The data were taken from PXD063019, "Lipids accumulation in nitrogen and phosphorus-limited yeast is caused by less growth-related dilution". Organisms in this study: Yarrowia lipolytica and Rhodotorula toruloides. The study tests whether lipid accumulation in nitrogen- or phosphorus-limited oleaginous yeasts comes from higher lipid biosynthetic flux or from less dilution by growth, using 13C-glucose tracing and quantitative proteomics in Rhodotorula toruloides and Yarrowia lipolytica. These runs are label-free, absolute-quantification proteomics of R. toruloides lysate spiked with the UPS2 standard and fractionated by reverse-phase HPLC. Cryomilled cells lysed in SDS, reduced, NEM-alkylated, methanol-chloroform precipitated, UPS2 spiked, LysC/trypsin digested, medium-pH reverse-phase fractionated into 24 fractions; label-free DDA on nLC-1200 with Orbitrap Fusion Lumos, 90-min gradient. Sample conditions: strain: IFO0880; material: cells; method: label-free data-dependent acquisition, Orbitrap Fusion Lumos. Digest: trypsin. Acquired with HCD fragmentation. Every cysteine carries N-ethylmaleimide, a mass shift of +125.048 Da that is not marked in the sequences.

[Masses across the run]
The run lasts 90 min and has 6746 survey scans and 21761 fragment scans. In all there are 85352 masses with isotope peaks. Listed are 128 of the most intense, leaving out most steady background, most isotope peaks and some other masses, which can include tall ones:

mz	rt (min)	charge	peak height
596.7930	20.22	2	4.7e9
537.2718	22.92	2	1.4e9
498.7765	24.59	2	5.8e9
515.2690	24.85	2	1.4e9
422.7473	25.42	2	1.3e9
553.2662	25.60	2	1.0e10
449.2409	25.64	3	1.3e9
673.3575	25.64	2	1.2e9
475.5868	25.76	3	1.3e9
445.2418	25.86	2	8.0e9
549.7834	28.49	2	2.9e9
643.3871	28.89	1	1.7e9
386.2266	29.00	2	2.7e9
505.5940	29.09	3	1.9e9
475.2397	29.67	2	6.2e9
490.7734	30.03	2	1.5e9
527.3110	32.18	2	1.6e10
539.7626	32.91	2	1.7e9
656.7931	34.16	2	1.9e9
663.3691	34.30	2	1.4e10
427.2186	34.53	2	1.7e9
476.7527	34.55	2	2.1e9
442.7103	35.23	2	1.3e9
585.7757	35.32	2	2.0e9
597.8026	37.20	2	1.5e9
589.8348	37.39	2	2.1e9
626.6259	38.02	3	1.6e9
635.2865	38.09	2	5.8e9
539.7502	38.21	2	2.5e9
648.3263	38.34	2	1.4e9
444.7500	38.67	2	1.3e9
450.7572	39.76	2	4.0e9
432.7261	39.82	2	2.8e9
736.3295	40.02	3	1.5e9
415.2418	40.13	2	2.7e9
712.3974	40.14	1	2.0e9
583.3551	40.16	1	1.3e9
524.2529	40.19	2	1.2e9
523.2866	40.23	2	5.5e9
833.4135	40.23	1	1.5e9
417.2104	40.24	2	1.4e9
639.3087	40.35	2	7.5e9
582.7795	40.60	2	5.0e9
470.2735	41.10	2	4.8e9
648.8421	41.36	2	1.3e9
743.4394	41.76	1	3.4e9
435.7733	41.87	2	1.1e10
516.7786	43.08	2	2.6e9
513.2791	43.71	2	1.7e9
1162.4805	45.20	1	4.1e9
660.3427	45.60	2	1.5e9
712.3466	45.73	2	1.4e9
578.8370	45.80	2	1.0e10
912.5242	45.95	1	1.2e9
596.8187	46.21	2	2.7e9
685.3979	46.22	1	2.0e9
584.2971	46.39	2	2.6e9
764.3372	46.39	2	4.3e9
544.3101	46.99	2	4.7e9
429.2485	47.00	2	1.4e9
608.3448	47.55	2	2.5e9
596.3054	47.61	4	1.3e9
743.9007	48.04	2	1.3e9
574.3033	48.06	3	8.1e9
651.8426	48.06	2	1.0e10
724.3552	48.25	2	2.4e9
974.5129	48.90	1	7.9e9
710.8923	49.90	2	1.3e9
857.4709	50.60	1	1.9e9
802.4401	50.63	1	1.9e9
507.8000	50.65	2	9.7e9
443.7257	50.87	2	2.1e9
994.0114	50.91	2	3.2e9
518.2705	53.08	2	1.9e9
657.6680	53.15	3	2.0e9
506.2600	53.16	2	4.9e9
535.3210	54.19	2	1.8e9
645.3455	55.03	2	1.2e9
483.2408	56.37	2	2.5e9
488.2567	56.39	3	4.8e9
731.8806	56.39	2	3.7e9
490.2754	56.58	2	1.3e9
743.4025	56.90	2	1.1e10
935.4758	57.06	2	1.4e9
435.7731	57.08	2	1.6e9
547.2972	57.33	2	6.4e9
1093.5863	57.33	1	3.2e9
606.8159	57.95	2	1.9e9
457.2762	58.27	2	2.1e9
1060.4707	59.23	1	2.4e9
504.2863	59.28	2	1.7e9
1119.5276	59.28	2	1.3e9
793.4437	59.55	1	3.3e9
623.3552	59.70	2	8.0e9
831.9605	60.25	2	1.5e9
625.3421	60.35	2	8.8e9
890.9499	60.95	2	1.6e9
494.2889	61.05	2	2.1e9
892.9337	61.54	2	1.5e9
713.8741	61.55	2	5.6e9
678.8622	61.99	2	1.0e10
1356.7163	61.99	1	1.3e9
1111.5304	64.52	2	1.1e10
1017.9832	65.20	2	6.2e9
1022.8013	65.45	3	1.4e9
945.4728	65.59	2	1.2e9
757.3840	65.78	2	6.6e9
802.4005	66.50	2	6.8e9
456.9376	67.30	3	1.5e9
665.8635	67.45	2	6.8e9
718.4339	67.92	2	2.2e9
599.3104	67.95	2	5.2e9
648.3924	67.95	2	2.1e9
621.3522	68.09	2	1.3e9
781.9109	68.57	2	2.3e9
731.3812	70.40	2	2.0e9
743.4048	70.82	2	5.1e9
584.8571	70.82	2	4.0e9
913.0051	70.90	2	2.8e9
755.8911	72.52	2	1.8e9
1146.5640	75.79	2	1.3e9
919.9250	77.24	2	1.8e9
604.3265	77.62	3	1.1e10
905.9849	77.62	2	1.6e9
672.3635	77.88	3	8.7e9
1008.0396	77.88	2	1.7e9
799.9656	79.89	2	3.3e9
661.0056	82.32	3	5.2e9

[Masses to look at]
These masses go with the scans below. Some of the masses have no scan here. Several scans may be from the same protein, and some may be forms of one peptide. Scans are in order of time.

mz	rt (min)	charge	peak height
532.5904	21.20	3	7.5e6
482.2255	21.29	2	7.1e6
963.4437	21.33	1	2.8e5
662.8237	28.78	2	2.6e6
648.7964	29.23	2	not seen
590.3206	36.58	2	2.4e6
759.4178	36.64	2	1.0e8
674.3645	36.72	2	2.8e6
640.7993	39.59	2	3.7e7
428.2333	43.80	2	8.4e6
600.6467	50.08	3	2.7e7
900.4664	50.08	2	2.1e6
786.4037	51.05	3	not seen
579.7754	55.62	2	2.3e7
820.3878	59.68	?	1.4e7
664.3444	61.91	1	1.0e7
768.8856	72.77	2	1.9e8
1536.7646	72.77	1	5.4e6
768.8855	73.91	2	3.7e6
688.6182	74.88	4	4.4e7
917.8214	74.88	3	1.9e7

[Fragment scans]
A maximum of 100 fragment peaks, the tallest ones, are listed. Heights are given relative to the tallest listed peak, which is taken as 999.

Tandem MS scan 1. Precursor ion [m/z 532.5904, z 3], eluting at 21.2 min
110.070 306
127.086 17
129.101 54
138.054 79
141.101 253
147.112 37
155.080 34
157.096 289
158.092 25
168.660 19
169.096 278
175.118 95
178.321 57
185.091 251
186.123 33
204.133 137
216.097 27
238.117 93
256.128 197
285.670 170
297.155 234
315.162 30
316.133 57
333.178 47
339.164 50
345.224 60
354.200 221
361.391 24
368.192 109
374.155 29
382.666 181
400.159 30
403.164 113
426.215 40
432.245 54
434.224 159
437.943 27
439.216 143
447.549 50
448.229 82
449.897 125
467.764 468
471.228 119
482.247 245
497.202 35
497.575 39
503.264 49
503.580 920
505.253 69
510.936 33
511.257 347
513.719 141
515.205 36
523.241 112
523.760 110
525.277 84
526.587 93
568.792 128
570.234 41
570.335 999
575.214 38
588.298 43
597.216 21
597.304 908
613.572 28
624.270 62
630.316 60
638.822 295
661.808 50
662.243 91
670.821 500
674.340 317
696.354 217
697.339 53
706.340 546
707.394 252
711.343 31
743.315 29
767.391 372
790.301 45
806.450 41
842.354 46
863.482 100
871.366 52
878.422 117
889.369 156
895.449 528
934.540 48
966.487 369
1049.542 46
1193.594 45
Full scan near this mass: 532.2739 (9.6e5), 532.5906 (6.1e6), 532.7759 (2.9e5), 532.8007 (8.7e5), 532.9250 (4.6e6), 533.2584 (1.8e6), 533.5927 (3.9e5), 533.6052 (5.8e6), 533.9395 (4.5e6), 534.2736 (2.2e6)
Candidate peptides: {"SPAM(+15.99)GSDAGVHPQAVR": "secure"}
Protein: BY PROTMAP: gi|472588587|gb|EMS26059.1| AGC/YANK protein kinase [Rhodosporidium toruloides NP11] gi|647396376|emb|CDR38506.1| RHTO0S03e10264g1_1 [Rhodosporidium toruloides] (FGENESH: predicted gene_1.447, A0A0K3CBR7)
Assigned peaks: 110.070 -> H immonium, 141.101 -> int. PA-CO, 157.096 -> a2, 158.092 -> y1-NH3, 169.096 -> int. PA, 175.118 -> y1, 185.091 -> b2, 238.117 -> b3-H2O, 256.128 -> b3, 285.670 -> y5(2+), 297.155 -> int. PQA, 316.133 -> int. PAM(+15.99), 339.164 -> b4-CH4SO, 345.224 -> y3, 354.200 -> y6(2+), 403.164 -> b4, 432.245 -> y8(2+), 447.549 -> y13(3+), 467.764 -> y9(2+), 471.228 -> y14(3+), 503.580 -> y15(3+), 511.257 -> p-CH4SO(3+), 513.719 -> b11(2+), 525.277 -> y10(2+), 526.587 -> p-H2O(3+), 568.792 -> y11(2+), 570.335 -> y5, 575.214 -> int. PAM(+15.99)GSD, 588.298 -> y12-H2O(2+), 597.304 -> y12(2+), 638.822 -> y13-CH4SO(2+), 662.243 -> b7, 670.821 -> y13(2+), 674.340 -> y14-CH4SO(2+), 697.339 -> y14-H2O(2+), 706.340 -> y14(2+), 707.394 -> y6, 790.301 -> b9, 863.482 -> y8, 871.366 -> b10-H2O, 889.369 -> b10, 1049.542 -> y10, 1193.594 -> y12

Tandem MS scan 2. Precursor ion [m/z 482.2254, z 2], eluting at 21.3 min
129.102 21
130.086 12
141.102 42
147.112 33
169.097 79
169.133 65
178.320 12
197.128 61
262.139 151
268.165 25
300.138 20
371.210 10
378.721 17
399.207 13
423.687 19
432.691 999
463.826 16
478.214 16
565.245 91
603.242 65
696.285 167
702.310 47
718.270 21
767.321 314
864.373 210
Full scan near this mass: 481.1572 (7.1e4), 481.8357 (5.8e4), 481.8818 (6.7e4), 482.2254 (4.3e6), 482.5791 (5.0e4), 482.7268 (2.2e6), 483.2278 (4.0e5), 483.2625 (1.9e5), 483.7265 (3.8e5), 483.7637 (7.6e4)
Candidate peptides: {"VPAMSTDDK": "secure"}
Protein: Cyclopropane-fatty-acyl-phospholipid synthase (FGENESH: predicted gene_4.199, A0A0K3CDA0)
Assigned peaks: 129.102 -> y1-H2O, 130.086 -> y1-NH3, 141.102 -> int. PA-CO, 147.112 -> y1, 169.097 -> int. PA, 169.133 -> a2, 197.128 -> b2, 262.139 -> y2, 268.165 -> b3, 300.138 -> int. PAM, 371.210 -> a4, 399.207 -> b4, 423.687 -> y8-H2O(2+), 432.691 -> y8(2+), 478.214 -> y4, 565.245 -> y5, 603.242 -> int. PAMSTD, 696.285 -> y6, 702.310 -> b7, 767.321 -> y7, 864.373 -> y8

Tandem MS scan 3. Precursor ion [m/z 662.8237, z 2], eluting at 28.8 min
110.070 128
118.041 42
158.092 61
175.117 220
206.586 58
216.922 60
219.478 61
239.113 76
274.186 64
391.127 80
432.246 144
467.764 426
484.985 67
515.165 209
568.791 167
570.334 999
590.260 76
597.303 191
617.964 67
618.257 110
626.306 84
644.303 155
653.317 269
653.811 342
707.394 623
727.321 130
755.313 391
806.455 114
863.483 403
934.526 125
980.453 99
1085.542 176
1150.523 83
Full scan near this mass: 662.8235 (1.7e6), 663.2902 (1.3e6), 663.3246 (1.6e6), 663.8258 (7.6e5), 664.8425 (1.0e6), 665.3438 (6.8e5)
Against scan 1, the neutral mass is about 271.12 Da lighter. Shared peaks include that scan's y1, y5, y6, y8, y8(2+), y9(2+), y11(2+) and y12(2+). Shifted by that mass: that scan's b7 to 391.127 (b4 here), b10 to 618.257 (b7 here).
Candidate peptides: {"MGSDAGVHPQAVR": "secure"}
Protein: BY PROTMAP: gi|472588587|gb|EMS26059.1| AGC/YANK protein kinase [Rhodosporidium toruloides NP11] gi|647396376|emb|CDR38506.1| RHTO0S03e10264g1_1 [Rhodosporidium toruloides] (FGENESH: predicted gene_1.447, A0A0K3CBR7)
Assigned peaks: 110.070 -> H immonium, 158.092 -> y1-NH3, 175.117 -> y1, 274.186 -> y2, 391.127 -> b4, 432.246 -> y8(2+), 467.764 -> y9(2+), 568.791 -> y11(2+), 570.334 -> y5, 590.260 -> a7, 597.303 -> y12(2+), 618.257 -> b7, 653.811 -> p-H2O(2+), 707.394 -> y6, 727.321 -> a8, 755.313 -> b8, 806.455 -> y7, 863.483 -> y8, 934.526 -> y9, 1150.523 -> b12

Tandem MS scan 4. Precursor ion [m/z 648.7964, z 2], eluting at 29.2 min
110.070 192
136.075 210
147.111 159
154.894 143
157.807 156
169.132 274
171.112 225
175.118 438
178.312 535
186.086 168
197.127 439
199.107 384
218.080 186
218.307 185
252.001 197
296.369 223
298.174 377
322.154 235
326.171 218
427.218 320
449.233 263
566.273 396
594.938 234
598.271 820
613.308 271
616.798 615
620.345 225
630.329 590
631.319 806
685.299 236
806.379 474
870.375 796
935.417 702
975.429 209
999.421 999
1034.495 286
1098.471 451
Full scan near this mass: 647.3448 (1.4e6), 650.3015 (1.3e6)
Candidate peptides: {"TPVEGQSFEM(+15.99)R": "secure"}
Protein: BY PROTMAP: gi|472588587|gb|EMS26059.1| AGC/YANK protein kinase [Rhodosporidium toruloides NP11] gi|647396376|emb|CDR38506.1| RHTO0S03e10264g1_1 [Rhodosporidium toruloides] (FGENESH: predicted gene_1.447, A0A0K3CBR7)
Assigned peaks: 169.132 -> int. PV-CO, 171.112 -> a2, 175.118 -> y1, 186.086 -> int. GQ, 197.127 -> int. PV, 199.107 -> b2, 298.174 -> b3, 322.154 -> y2, 326.171 -> int. PVE, 427.218 -> b4, 598.271 -> y4, 616.798 -> p-CH4SO(2+), 685.299 -> y5, 806.379 -> y7-CH4SO, 870.375 -> y7, 935.417 -> y8-CH4SO, 975.429 -> b9, 999.421 -> y8, 1098.471 -> y9

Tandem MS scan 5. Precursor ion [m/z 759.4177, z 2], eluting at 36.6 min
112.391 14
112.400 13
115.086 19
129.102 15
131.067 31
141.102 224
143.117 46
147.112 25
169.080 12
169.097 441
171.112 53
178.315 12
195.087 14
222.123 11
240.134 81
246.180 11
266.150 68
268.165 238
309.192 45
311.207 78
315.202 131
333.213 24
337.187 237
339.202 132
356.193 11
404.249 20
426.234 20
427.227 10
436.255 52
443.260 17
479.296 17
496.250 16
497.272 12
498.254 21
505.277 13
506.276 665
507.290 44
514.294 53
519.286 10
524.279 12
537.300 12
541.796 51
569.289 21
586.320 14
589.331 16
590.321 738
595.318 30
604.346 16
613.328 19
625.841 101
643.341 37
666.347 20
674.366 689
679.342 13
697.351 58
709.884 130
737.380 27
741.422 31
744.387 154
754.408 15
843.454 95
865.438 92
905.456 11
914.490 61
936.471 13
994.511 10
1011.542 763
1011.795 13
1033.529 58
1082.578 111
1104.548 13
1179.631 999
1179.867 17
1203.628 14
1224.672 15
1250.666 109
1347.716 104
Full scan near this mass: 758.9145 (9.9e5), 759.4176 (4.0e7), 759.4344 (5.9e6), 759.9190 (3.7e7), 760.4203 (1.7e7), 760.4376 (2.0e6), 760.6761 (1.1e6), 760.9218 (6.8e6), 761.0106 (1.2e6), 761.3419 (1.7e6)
Candidate peptides: {"VAPAPAPAVTEAQPAK": "secure"}
Protein: RED-like N-terminal domain-containing protein (FGENESH: predicted gene_1.322, A0A0K3CBE8)
Assigned peaks: 129.102 -> y1-H2O, 141.102 -> int. AP-CO, 143.117 -> a2, 147.112 -> y1, 169.097 -> int. AP, 171.112 -> b2, 240.134 -> int. APA, 266.150 -> int. PAP, 268.165 -> b3, 311.207 -> a4, 315.202 -> y3, 337.187 -> int. APAP, 339.202 -> b4, 426.234 -> y4-NH3, 436.255 -> b5, 443.260 -> y4, 479.296 -> a6, 497.272 -> y5-NH3, 498.254 -> int. PAVTE, 505.277 -> int. PAPAPA, 506.276 -> y10(2+), 507.290 -> b6, 514.294 -> y5, 537.300 -> int. PAPAVT, 541.796 -> y11(2+), 569.289 -> int. PAVTEA, 590.321 -> y12(2+), 604.346 -> b7, 625.841 -> y13(2+), 643.341 -> y6, 674.366 -> y14(2+), 709.884 -> y15(2+), 744.387 -> y7, 843.454 -> y8, 914.490 -> y9, 994.511 -> y10-NH3, 1011.542 -> y10, 1082.578 -> y11, 1179.631 -> y12, 1203.628 -> b13, 1250.666 -> y13, 1347.716 -> y14

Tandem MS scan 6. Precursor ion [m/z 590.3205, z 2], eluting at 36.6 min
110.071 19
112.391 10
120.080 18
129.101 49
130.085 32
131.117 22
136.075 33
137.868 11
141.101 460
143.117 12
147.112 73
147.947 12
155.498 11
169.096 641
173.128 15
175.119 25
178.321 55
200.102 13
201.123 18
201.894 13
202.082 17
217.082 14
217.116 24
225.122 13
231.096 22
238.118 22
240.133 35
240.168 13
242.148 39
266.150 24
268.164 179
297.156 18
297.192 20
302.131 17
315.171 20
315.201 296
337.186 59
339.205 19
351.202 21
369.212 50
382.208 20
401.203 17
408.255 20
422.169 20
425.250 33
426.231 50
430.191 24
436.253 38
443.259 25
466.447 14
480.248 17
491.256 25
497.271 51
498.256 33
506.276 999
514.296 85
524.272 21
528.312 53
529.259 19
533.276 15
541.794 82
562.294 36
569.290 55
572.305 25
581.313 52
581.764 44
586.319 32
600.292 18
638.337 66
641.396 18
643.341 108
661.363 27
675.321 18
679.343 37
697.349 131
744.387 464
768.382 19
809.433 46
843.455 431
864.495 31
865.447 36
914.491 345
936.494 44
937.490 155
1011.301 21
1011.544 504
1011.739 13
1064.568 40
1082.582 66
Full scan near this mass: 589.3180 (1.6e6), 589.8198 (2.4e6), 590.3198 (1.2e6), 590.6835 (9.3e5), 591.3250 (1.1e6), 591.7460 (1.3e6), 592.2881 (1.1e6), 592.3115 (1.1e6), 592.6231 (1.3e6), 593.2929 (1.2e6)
Relative to scan 5, the neutral mass is about 338.19 Da lighter. The peaks in common include that scan's y6, y7, y8, y9, y10, y10(2+), y11 and y11(2+). Moved by the same mass: that scan's b6 to 169.096 (b2 here), b7 to 266.150 (b3 here).
Candidate peptides: {"PAPAVTEAQPAK": "secure"}
Protein: RED-like N-terminal domain-containing protein (FGENESH: predicted gene_1.322, A0A0K3CBE8)
Assigned peaks: 129.101 -> y1-H2O, 130.085 -> y1-NH3, 141.101 -> a2, 147.112 -> y1, 169.096 -> b2, 200.102 -> int. AQ, 201.123 -> y2-NH3, 231.096 -> int. TE, 240.133 -> int. APA, 266.150 -> b3, 268.164 -> int. PAV, 297.156 -> int. AQP, 297.192 -> y3-H2O, 302.131 -> int. TEA, 315.201 -> y3, 337.186 -> b4, 369.212 -> int. PAVT, 401.203 -> int. AVTE, 425.250 -> y4-H2O, 426.231 -> y4-NH3, 430.191 -> int. TEAQ, 436.253 -> b5, 443.259 -> y4, 497.271 -> y5-NH3, 498.256 -> int. PAVTE, 506.276 -> y10(2+), 514.296 -> y5, 533.276 -> y11-NH3(2+), 541.794 -> y11(2+), 569.290 -> int. PAVTEA, 581.313 -> p-H2O(2+), 643.341 -> y6, 744.387 -> y7, 843.455 -> y8, 914.491 -> y9, 1011.544 -> y10, 1064.568 -> y11-H2O, 1082.582 -> y11

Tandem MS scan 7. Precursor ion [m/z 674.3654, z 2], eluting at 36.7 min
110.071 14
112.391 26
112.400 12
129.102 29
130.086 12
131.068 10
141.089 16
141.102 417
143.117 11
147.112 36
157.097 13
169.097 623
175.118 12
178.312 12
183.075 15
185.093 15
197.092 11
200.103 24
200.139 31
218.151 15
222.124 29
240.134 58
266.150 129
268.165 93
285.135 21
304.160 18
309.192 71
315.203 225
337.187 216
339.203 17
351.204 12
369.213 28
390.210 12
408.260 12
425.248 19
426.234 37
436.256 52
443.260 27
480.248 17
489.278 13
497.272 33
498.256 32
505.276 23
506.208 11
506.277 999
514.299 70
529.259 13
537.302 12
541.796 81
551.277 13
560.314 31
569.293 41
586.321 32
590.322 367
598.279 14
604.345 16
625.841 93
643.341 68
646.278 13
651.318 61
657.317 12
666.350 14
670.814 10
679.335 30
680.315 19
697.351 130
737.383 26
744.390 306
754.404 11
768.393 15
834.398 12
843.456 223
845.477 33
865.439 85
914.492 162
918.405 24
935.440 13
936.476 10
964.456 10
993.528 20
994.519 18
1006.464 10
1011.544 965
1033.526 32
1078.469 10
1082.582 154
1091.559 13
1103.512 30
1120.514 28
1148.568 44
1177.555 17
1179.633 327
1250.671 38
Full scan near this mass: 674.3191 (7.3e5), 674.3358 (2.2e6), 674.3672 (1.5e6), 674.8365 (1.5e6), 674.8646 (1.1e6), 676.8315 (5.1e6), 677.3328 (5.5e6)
Compared with scan 6, this peptide measures about 168.09 Da heavier. The peaks in common include scan 6's y6, y7, y8, y9, y10, y10(2+), y11 and y11(2+). Moved by the same mass: scan 6's b5 to 604.345 (b7 here).
Candidate peptides: {"PAPAPAVTEAQPAK": "secure"}
Protein: RED-like N-terminal domain-containing protein (FGENESH: predicted gene_1.322, A0A0K3CBE8)
Assigned peaks: 129.102 -> y1-H2O, 130.086 -> y1-NH3, 141.102 -> a2, 147.112 -> y1, 169.097 -> b2, 200.103 -> int. AQ, 200.139 -> y2-H2O, 218.151 -> y2, 240.134 -> int. APA, 266.150 -> b3, 268.165 -> int. PAV, 309.192 -> a4, 315.203 -> y3, 337.187 -> b4, 339.203 -> int. APAV, 369.213 -> int. PAVT, 425.248 -> y4-H2O, 426.234 -> y4-NH3, 436.256 -> int. PAPAV, 443.260 -> y4, 497.272 -> y5-NH3, 498.256 -> int. PAVTE, 505.276 -> b6, 506.277 -> y10(2+), 514.299 -> y5, 537.302 -> int. PAPAVT, 541.796 -> y11(2+), 569.293 -> int. PAVTEA, 590.322 -> y12(2+), 604.345 -> b7, 625.841 -> y13(2+), 643.341 -> y6, 744.390 -> y7, 843.456 -> y8, 914.492 -> y9, 993.528 -> y10-H2O, 994.519 -> y10-NH3, 1011.544 -> y10, 1033.526 -> b11, 1082.582 -> y11, 1179.633 -> y12, 1250.671 -> y13

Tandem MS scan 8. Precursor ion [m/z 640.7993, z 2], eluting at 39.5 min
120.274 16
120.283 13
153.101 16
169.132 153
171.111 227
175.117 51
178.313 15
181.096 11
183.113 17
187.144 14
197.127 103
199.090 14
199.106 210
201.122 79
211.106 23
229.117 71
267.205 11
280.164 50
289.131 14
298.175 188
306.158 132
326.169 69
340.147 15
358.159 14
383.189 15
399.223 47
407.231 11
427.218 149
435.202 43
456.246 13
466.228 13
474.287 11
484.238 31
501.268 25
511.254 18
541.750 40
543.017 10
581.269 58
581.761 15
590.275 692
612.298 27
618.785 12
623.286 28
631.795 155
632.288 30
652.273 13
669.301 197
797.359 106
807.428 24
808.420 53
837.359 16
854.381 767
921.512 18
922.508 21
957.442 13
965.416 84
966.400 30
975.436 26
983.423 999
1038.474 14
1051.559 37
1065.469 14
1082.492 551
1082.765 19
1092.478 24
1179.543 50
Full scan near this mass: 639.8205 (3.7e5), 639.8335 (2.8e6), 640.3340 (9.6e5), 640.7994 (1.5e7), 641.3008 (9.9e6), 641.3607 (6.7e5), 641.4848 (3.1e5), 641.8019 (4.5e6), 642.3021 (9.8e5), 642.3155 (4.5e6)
Against scan 4, this peptide measures about 15.99 Da lighter. Recurring here: that scan's b2, b3, b4, b9 and y1. Shifted by that mass: scan 4's y2 to 306.158, y5 to 669.301, y7 to 854.381, y8 to 983.423, y9 to 1082.492.
Candidate peptides: {"TPVEGQSFEMR": "secure"}
Protein: BY PROTMAP: gi|472588587|gb|EMS26059.1| AGC/YANK protein kinase [Rhodosporidium toruloides NP11] gi|647396376|emb|CDR38506.1| RHTO0S03e10264g1_1 [Rhodosporidium toruloides] (FGENESH: predicted gene_1.447, A0A0K3CBR7)
Assigned peaks: 169.132 -> int. PV-CO, 171.111 -> a2, 175.117 -> y1, 181.096 -> b2-H2O, 197.127 -> int. PV, 199.106 -> b2, 201.122 -> int. VE-CO, 211.106 -> int. VE-H2O, 229.117 -> int. VE, 280.164 -> b3-H2O, 289.131 -> y2-NH3, 298.175 -> b3, 306.158 -> y2, 326.169 -> int. PVE, 383.189 -> int. PVEG, 399.223 -> a4, 427.218 -> b4, 435.202 -> y3, 456.246 -> a5, 466.228 -> b5-H2O, 484.238 -> b5, 541.750 -> y9(2+), 581.269 -> y10-H2O(2+), 581.761 -> y10-NH3(2+), 590.275 -> y10(2+), 612.298 -> b6, 631.795 -> p-H2O(2+), 632.288 -> p-NH3(2+), 652.273 -> y5-NH3, 669.301 -> y5, 797.359 -> y6, 837.359 -> y7-NH3, 854.381 -> y7, 965.416 -> y8-H2O, 966.400 -> y8-NH3, 975.436 -> b9, 983.423 -> y8, 1065.469 -> y9-NH3, 1082.492 -> y9, 1179.543 -> y10

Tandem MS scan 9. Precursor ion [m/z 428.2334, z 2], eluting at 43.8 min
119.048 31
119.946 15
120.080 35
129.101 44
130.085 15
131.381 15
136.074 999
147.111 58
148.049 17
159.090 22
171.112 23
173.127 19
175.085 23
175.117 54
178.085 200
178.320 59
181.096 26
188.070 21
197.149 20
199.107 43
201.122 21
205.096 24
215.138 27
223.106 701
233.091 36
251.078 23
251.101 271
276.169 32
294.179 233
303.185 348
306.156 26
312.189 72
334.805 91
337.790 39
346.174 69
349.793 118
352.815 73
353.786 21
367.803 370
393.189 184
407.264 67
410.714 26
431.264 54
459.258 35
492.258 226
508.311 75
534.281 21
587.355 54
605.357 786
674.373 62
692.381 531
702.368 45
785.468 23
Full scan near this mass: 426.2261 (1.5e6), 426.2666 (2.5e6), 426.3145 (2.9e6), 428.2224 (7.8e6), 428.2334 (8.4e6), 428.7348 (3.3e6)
Candidate peptides: {"YSPTIFK": "secure"}
Protein: Quinate transporter (Rt10032_c24g6713, A0A511KS28)
Assigned peaks: 120.080 -> F immonium, 129.101 -> y1-H2O, 130.085 -> y1-NH3, 136.074 -> Y immonium, 147.111 -> y1, 171.112 -> int. PT-CO, 181.096 -> int. PT-H2O, 199.107 -> int. PT, 215.138 -> int. TI, 223.106 -> a2, 233.091 -> b2-H2O, 251.101 -> b2, 276.169 -> y2-H2O, 294.179 -> y2, 303.185 -> y5(2+), 312.189 -> int. PTI, 407.264 -> y3, 459.258 -> int. PTIF, 508.311 -> y4, 587.355 -> y5-H2O, 605.357 -> y5, 674.373 -> y6-H2O, 692.381 -> y6

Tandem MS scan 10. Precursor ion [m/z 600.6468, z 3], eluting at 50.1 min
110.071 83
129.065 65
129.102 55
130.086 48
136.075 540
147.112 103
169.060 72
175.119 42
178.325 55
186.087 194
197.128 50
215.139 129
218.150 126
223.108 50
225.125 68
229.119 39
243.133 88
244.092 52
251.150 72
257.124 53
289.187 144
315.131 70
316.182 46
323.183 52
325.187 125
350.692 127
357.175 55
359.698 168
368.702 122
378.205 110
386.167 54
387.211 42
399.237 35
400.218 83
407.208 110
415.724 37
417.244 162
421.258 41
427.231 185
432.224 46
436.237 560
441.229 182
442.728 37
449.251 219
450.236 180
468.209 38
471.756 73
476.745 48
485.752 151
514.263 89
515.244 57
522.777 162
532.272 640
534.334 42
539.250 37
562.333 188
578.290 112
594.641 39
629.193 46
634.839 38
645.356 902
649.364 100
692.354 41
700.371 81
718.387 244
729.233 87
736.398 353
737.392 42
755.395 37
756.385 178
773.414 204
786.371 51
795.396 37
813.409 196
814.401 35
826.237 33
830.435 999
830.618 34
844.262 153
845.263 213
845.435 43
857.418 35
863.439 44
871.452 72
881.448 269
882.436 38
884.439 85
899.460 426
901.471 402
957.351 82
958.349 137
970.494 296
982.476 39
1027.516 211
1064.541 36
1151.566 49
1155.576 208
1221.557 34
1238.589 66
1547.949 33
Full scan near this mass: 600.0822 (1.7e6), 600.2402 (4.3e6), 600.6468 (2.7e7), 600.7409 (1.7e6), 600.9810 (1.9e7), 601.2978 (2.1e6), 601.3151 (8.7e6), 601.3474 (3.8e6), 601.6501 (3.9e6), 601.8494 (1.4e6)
Candidate peptides: {"PTLHISSYAGQIDQAAK": "secure"}
Protein: COP9 signalosome complex subunit (FGENESH: predicted gene_2.635, A0A0K3CAN0)
Assigned peaks: 110.071 -> H immonium, 129.065 -> int. AG, 129.102 -> y1-H2O, 130.086 -> y1-NH3, 136.075 -> Y immonium, 147.112 -> y1, 186.087 -> int. GQ, 197.128 -> int. TL-H2O, 215.139 -> int. TL, 218.150 -> y2, 225.125 -> b4(2+), 229.119 -> int. ID, 244.092 -> int. DQ, 251.150 -> int. LH, 257.124 -> int. AGQ, 289.187 -> y3, 315.131 -> int. DQA, 316.182 -> b6-H2O(2+), 323.183 -> y6(2+), 325.187 -> b6(2+), 357.175 -> int. QID, 359.698 -> b7-H2O(2+), 368.702 -> b7(2+), 378.205 -> y7-H2O(2+), 386.167 -> int. DQAA, 387.211 -> y7(2+), 399.237 -> y4-H2O, 400.218 -> y4-NH3, 407.208 -> y8-NH3(2+), 415.724 -> y8(2+), 417.244 -> y4, 421.258 -> a4, 441.229 -> b8-H2O(2+), 442.728 -> y9-NH3(2+), 449.251 -> b4, 450.236 -> b8(2+), 476.745 -> b9-H2O(2+), 485.752 -> b9(2+), 514.263 -> b10(2+), 515.244 -> y5-NH3, 532.272 -> y5, 562.333 -> b5, 578.290 -> b11(2+), 594.641 -> p-H2O(3+), 634.839 -> b12(2+), 645.356 -> y6, 649.364 -> b6, 692.354 -> b13(2+), 718.387 -> b7-H2O, 736.398 -> b7, 755.395 -> y7-H2O, 756.385 -> b14(2+), 773.414 -> y7, 813.409 -> y8-NH3, 830.435 -> y8, 881.448 -> b8-H2O, 884.439 -> y9-NH3, 899.460 -> b8, 901.471 -> y9, 970.494 -> b9, 1027.516 -> b10, 1064.541 -> y10, 1151.566 -> y11, 1155.576 -> b11, 1238.589 -> y12

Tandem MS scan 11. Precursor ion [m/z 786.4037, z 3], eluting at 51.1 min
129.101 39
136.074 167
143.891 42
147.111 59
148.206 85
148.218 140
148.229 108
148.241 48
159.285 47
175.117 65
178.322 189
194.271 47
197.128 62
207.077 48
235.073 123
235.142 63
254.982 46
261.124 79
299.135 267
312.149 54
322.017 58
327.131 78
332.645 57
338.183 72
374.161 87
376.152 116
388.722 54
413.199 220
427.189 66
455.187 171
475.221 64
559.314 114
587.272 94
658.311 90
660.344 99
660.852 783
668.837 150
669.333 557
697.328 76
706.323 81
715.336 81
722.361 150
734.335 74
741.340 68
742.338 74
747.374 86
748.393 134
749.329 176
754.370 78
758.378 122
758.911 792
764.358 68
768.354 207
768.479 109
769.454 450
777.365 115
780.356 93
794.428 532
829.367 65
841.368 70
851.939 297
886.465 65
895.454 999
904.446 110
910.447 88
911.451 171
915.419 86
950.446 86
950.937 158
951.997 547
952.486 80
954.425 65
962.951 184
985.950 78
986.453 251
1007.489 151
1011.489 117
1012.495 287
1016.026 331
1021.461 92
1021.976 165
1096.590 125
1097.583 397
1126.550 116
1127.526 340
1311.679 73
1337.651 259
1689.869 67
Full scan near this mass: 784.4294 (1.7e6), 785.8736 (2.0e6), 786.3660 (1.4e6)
Candidate peptides: {"YYQLSDAPVPPRPVGGGGGTAAAR": "probable"}
Protein: Uncharacterized protein (AAT19DRAFT_9327, A0A2T0A1U9)
Assigned peaks: 136.074 -> Y immonium, 175.117 -> y1, 197.128 -> int. PV, 299.135 -> a2, 327.131 -> b2, 427.189 -> a3, 455.187 -> b3, 660.852 -> y15(2+), 758.911 -> y17(2+), 794.428 -> y18(2+), 841.368 -> b7, 851.939 -> y19(2+), 895.454 -> y20(2+), 951.997 -> y21(2+), 952.486 -> y12-H2O, 1012.495 -> b21-NH3(2+), 1016.026 -> y22(2+)

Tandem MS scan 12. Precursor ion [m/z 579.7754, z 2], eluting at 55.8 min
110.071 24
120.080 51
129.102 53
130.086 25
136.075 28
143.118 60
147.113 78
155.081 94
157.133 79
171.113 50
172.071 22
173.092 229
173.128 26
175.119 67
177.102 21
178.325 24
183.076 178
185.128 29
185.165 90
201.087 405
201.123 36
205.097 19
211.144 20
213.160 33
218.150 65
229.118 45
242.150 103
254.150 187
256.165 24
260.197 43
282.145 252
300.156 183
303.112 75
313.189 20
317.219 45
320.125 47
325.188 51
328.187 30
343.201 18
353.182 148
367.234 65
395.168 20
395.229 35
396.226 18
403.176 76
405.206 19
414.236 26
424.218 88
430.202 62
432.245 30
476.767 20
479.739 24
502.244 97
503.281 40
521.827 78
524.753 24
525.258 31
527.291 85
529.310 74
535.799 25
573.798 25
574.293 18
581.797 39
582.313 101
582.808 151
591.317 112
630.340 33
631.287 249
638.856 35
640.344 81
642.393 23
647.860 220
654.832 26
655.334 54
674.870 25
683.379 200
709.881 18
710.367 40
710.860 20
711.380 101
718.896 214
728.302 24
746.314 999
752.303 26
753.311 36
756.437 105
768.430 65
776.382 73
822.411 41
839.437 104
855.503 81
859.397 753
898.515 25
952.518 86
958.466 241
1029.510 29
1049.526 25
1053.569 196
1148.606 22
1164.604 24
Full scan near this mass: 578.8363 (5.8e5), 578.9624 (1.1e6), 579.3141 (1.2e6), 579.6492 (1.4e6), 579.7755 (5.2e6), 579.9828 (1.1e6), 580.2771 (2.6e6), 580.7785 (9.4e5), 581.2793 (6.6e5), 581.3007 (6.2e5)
Candidate peptides: {"EAVIDEVCR": "secure"}
Protein: Cyclopropane-fatty-acyl-phospholipid synthase (FGENESH: predicted gene_4.199, A0A0K3CDA0)
Assigned peaks: 143.118 -> int. AV-CO, 171.113 -> int. AV, 173.092 -> a2, 175.119 -> y1, 183.076 -> b2-H2O, 185.165 -> int. VI-CO, 201.087 -> b2, 201.123 -> int. ID-CO, 213.160 -> int. VI, 229.118 -> int. ID, 282.145 -> b3-H2O, 300.156 -> b3, 328.187 -> int. VID, 395.229 -> b4-H2O, 403.176 -> y2, 430.202 -> y6(2+), 479.739 -> y7(2+), 502.244 -> y3, 631.287 -> y4, 728.302 -> y5-H2O, 746.314 -> y5, 859.397 -> y6, 958.466 -> y7, 1029.510 -> y8

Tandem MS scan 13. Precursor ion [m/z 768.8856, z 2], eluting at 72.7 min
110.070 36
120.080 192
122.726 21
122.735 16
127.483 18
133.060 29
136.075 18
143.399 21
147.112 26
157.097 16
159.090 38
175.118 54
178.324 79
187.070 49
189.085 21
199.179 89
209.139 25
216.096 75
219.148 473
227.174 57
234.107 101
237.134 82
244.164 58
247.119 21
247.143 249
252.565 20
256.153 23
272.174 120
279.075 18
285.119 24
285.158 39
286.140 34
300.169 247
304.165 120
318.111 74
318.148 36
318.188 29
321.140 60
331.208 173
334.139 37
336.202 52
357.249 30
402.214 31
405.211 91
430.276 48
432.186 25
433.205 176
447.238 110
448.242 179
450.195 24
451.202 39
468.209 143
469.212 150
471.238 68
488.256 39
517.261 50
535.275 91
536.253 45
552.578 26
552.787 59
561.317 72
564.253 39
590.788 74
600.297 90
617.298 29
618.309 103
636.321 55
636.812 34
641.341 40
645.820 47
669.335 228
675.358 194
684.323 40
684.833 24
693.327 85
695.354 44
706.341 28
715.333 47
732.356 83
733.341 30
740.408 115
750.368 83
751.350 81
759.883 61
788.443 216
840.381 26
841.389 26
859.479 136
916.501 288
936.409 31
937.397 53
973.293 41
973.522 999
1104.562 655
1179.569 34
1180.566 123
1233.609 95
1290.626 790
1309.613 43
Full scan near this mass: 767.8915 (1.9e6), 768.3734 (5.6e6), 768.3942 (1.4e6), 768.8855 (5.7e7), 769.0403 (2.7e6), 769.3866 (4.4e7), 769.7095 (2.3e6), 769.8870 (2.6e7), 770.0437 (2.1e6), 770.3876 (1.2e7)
Candidate peptides: {"FVGEMGGALNMVGVR": "secure"}
Protein: Cyclopropane-fatty-acyl-phospholipid synthase (FGENESH: predicted gene_4.199, A0A0K3CDA0)
Assigned peaks: 120.080 -> F immonium, 157.097 -> int. VG, 175.118 -> y1, 187.070 -> int. GE, 219.148 -> a2, 247.143 -> b2, 286.140 -> int. VGE, 304.165 -> b3, 318.111 -> int. GEM, 331.208 -> y3, 405.211 -> a4, 430.276 -> y4, 433.205 -> b4, 536.253 -> a5, 552.787 -> y11(2+), 561.317 -> y5, 564.253 -> b5, 636.812 -> y13-H2O(2+), 645.820 -> y13(2+), 675.358 -> y6, 695.354 -> y14(2+), 759.883 -> p-H2O(2+), 788.443 -> y7, 859.479 -> y8, 916.501 -> y9, 973.522 -> y10, 1104.562 -> y11, 1233.609 -> y12, 1290.626 -> y13

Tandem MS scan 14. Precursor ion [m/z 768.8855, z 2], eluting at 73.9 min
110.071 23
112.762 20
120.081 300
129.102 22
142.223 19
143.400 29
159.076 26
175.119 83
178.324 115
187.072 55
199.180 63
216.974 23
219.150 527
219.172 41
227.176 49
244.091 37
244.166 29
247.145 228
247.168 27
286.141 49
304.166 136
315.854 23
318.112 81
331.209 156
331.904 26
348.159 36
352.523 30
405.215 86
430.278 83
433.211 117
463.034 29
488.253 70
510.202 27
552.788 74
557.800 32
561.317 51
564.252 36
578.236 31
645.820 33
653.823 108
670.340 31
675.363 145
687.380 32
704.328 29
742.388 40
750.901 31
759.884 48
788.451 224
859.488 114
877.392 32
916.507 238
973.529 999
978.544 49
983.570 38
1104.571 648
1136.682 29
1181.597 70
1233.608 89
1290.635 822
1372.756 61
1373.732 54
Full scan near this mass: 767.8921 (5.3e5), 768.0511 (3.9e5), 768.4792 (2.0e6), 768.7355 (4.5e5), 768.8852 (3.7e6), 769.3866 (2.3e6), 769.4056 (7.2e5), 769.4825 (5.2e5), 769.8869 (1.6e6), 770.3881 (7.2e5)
Same precursor as scan 13. Shared peaks include that scan's y8, y9, y10, y11, y11(2+), y12, y13 and y13(2+).
Candidate peptides: {"FVGEMGGALNMVGVR": "secure"}
Protein: Cyclopropane-fatty-acyl-phospholipid synthase (FGENESH: predicted gene_4.199, A0A0K3CDA0)
Assigned peaks: 120.081 -> F immonium, 159.076 -> int. GE-CO, 175.119 -> y1, 187.072 -> int. GE, 219.150 -> a2, 247.145 -> b2, 286.141 -> int. VGE, 304.166 -> b3, 318.112 -> int. GEM, 331.209 -> y3, 405.215 -> a4, 430.278 -> y4, 433.211 -> b4, 552.788 -> y11(2+), 561.317 -> y5, 564.252 -> b5, 645.820 -> y13(2+), 675.363 -> y6, 759.884 -> p-H2O(2+), 788.451 -> y7, 859.488 -> y8, 916.507 -> y9, 973.529 -> y10, 1104.571 -> y11, 1233.608 -> y12, 1290.635 -> y13

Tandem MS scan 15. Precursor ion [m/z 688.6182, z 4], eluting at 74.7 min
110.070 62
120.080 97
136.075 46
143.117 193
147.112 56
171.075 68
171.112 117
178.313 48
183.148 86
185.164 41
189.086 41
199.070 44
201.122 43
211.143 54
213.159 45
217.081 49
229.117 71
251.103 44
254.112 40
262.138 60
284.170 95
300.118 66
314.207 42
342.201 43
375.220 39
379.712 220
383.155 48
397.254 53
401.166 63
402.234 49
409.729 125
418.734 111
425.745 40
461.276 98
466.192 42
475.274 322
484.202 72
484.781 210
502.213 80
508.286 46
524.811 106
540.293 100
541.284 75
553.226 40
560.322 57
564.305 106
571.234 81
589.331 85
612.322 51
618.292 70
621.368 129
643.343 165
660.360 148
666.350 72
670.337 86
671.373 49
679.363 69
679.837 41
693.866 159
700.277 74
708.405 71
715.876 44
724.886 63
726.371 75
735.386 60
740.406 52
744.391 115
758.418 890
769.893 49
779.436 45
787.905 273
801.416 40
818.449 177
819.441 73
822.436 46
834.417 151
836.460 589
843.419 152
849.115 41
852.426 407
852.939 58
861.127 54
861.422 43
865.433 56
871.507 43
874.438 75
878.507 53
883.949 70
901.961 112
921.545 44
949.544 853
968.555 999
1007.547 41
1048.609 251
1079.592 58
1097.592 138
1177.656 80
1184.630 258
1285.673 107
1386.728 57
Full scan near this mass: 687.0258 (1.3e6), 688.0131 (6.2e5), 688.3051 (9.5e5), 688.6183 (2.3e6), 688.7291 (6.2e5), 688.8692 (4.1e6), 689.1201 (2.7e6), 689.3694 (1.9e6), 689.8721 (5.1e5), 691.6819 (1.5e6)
Candidate peptides: {"AVISHLSQLVESTTTSEPLPTYLHK": "secure"}
Protein: FGENESH: predicted gene_2.590 protein (FGENESH: predicted gene_2.590, A0A0K3CAJ0)
Assigned peaks: 110.070 -> H immonium, 136.075 -> Y immonium, 143.117 -> a2, 147.112 -> y1, 171.075 -> int. ST-H2O, 171.112 -> b2, 183.148 -> int. PL-CO, 185.164 -> int. VI-CO, 189.086 -> int. ST, 199.070 -> int. ES-H2O, 201.122 -> int. IS, 211.143 -> int. PL, 213.159 -> int. VI, 217.081 -> int. ES, 229.117 -> int. VE, 284.170 -> y2, 342.201 -> int. LVE, 379.712 -> y6(2+), 397.254 -> y3, 409.729 -> b8-H2O(2+), 418.734 -> b8(2+), 475.274 -> b9(2+), 484.781 -> y8(2+), 508.286 -> b5, 524.811 -> b10(2+), 540.293 -> y9-H2O(2+), 560.322 -> y4, 589.331 -> b11(2+), 621.368 -> b6, 643.343 -> y11(2+), 693.866 -> y12(2+), 708.405 -> b7, 724.886 -> b14-H2O(2+), 735.386 -> y13-H2O(2+), 740.406 -> y6-H2O, 744.391 -> y13(2+), 758.418 -> y6, 787.905 -> y14(2+), 818.449 -> b8-H2O, 819.441 -> b8-NH3, 836.460 -> b8, 843.419 -> y15-H2O(2+), 852.426 -> y15(2+), 861.127 -> y23(3+), 871.507 -> y7, 883.949 -> b17-NH3(2+), 901.961 -> y16(2+), 921.545 -> a9, 949.544 -> b9, 968.555 -> y8, 1048.609 -> b10, 1079.592 -> y9-H2O, 1097.592 -> y9, 1177.656 -> b11, 1184.630 -> y10, 1285.673 -> y11, 1386.728 -> y12

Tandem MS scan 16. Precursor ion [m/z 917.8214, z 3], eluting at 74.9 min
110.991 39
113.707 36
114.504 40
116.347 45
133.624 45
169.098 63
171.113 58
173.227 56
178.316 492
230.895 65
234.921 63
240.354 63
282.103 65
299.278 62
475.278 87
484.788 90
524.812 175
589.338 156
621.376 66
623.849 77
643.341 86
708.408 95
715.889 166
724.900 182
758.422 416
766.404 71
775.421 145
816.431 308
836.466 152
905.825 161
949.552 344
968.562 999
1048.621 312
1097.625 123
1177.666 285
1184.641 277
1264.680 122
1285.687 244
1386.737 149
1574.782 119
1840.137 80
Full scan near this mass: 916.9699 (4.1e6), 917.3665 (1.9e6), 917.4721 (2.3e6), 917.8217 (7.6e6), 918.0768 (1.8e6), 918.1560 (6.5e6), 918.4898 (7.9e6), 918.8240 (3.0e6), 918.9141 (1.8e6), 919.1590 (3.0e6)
Same neutral mass as scan 15, in a different charge state and at about the same time. Shared peaks include scan 15's b11(2+), y6, y8, y8(2+), y10, y11, y11(2+) and y12.
Candidate peptides: {"AVISHLSQLVESTTTSEPLPTYLHK": "secure"}
Protein: FGENESH: predicted gene_2.590 protein (FGENESH: predicted gene_2.590, A0A0K3CAJ0)
Assigned peaks: 171.113 -> b2, 475.278 -> b9(2+), 484.788 -> y8(2+), 524.812 -> b10(2+), 589.338 -> b11(2+), 621.376 -> b6, 623.849 -> b12-H2O(2+), 643.341 -> y11(2+), 708.408 -> b7, 724.900 -> b14-H2O(2+), 758.422 -> y6, 775.421 -> b15-H2O(2+), 836.466 -> b8, 949.552 -> b9, 968.562 -> y8, 1048.621 -> b10, 1177.666 -> b11, 1184.641 -> y10, 1264.680 -> b12, 1285.687 -> y11, 1386.737 -> y12

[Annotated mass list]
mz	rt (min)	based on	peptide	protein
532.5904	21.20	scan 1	SPAM(+15.99)GSDAGVHPQAVR	BY PROTMAP: gi|472588587|gb|EMS26059.1| AGC/YANK protein kinase [Rhodosporidium toruloides NP11] gi|647396376|emb|CDR38506.1| RHTO0S03e10264g1_1 [Rhodosporidium toruloides] (A0A0K3CBR7)
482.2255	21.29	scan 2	VPAMSTDDK	Cyclopropane-fatty-acyl-phospholipid synthase (A0A0K3CDA0)
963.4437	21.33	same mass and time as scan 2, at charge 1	VPAMSTDDK	Cyclopropane-fatty-acyl-phospholipid synthase (A0A0K3CDA0)
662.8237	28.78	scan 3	MGSDAGVHPQAVR	BY PROTMAP: gi|472588587|gb|EMS26059.1| AGC/YANK protein kinase [Rhodosporidium toruloides NP11] gi|647396376|emb|CDR38506.1| RHTO0S03e10264g1_1 [Rhodosporidium toruloides] (A0A0K3CBR7)
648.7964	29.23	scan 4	TPVEGQSFEM(+15.99)R	BY PROTMAP: gi|472588587|gb|EMS26059.1| AGC/YANK protein kinase [Rhodosporidium toruloides NP11] gi|647396376|emb|CDR38506.1| RHTO0S03e10264g1_1 [Rhodosporidium toruloides] (A0A0K3CBR7)
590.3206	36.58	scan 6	PAPAVTEAQPAK	RED-like N-terminal domain-containing protein (A0A0K3CBE8)
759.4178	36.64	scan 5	VAPAPAPAVTEAQPAK	RED-like N-terminal domain-containing protein (A0A0K3CBE8)
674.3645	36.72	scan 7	PAPAPAVTEAQPAK	RED-like N-terminal domain-containing protein (A0A0K3CBE8)
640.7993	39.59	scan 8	TPVEGQSFEMR	BY PROTMAP: gi|472588587|gb|EMS26059.1| AGC/YANK protein kinase [Rhodosporidium toruloides NP11] gi|647396376|emb|CDR38506.1| RHTO0S03e10264g1_1 [Rhodosporidium toruloides] (A0A0K3CBR7)
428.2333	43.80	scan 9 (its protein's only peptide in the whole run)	YSPTIFK	Quinate transporter (A0A511KS28) (rests on one peptide)
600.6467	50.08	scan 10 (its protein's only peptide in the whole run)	PTLHISSYAGQIDQAAK	COP9 signalosome complex subunit (A0A0K3CAN0) (rests on one peptide)
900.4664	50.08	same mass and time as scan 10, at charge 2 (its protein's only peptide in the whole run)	PTLHISSYAGQIDQAAK	COP9 signalosome complex subunit (A0A0K3CAN0) (rests on one peptide)
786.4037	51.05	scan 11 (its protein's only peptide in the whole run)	YYQLSDAPVPPRPVGGGGGTAAAR	Uncharacterized protein (A0A2T0A1U9) (rests on one peptide)
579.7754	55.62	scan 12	EAVIDEVCR	Cyclopropane-fatty-acyl-phospholipid synthase (A0A0K3CDA0)
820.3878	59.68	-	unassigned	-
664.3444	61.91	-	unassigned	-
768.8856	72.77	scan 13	FVGEMGGALNMVGVR	Cyclopropane-fatty-acyl-phospholipid synthase (A0A0K3CDA0)
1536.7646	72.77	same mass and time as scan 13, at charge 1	FVGEMGGALNMVGVR	Cyclopropane-fatty-acyl-phospholipid synthase (A0A0K3CDA0)
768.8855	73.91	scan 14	FVGEMGGALNMVGVR	Cyclopropane-fatty-acyl-phospholipid synthase (A0A0K3CDA0)
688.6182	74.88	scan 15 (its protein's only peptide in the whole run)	AVISHLSQLVESTTTSEPLPTYLHK	FGENESH: predicted gene_2.590 protein (A0A0K3CAJ0) (rests on one peptide)
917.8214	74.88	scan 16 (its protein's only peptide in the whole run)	AVISHLSQLVESTTTSEPLPTYLHK	FGENESH: predicted gene_2.590 protein (A0A0K3CAJ0) (rests on one peptide)

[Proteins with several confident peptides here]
- Scans 1, 3, 4 and 8: 3 peptides of BY PROTMAP: gi|472588587|gb|EMS26059.1| AGC/YANK protein kinase [Rhodosporidium toruloides NP11] gi|647396376|emb|CDR38506.1| RHTO0S03e10264g1_1 [Rhodosporidium toruloides] (FGENESH: predicted gene_1.447, A0A0K3CBR7). These scans cover residues 395-410 and 478-488 of its 515 residues.
- Scans 2, 12, 13 and 14: 3 peptides of Cyclopropane-fatty-acyl-phospholipid synthase (FGENESH: predicted gene_4.199, A0A0K3CDA0). These scans cover residues 2-10, 152-166 and 243-251 of its 283 residues.
- Scans 5, 6 and 7: 3 peptides of RED-like N-terminal domain-containing protein (FGENESH: predicted gene_1.322, A0A0K3CBE8). These scans cover residues 254-269 of its 472 residues.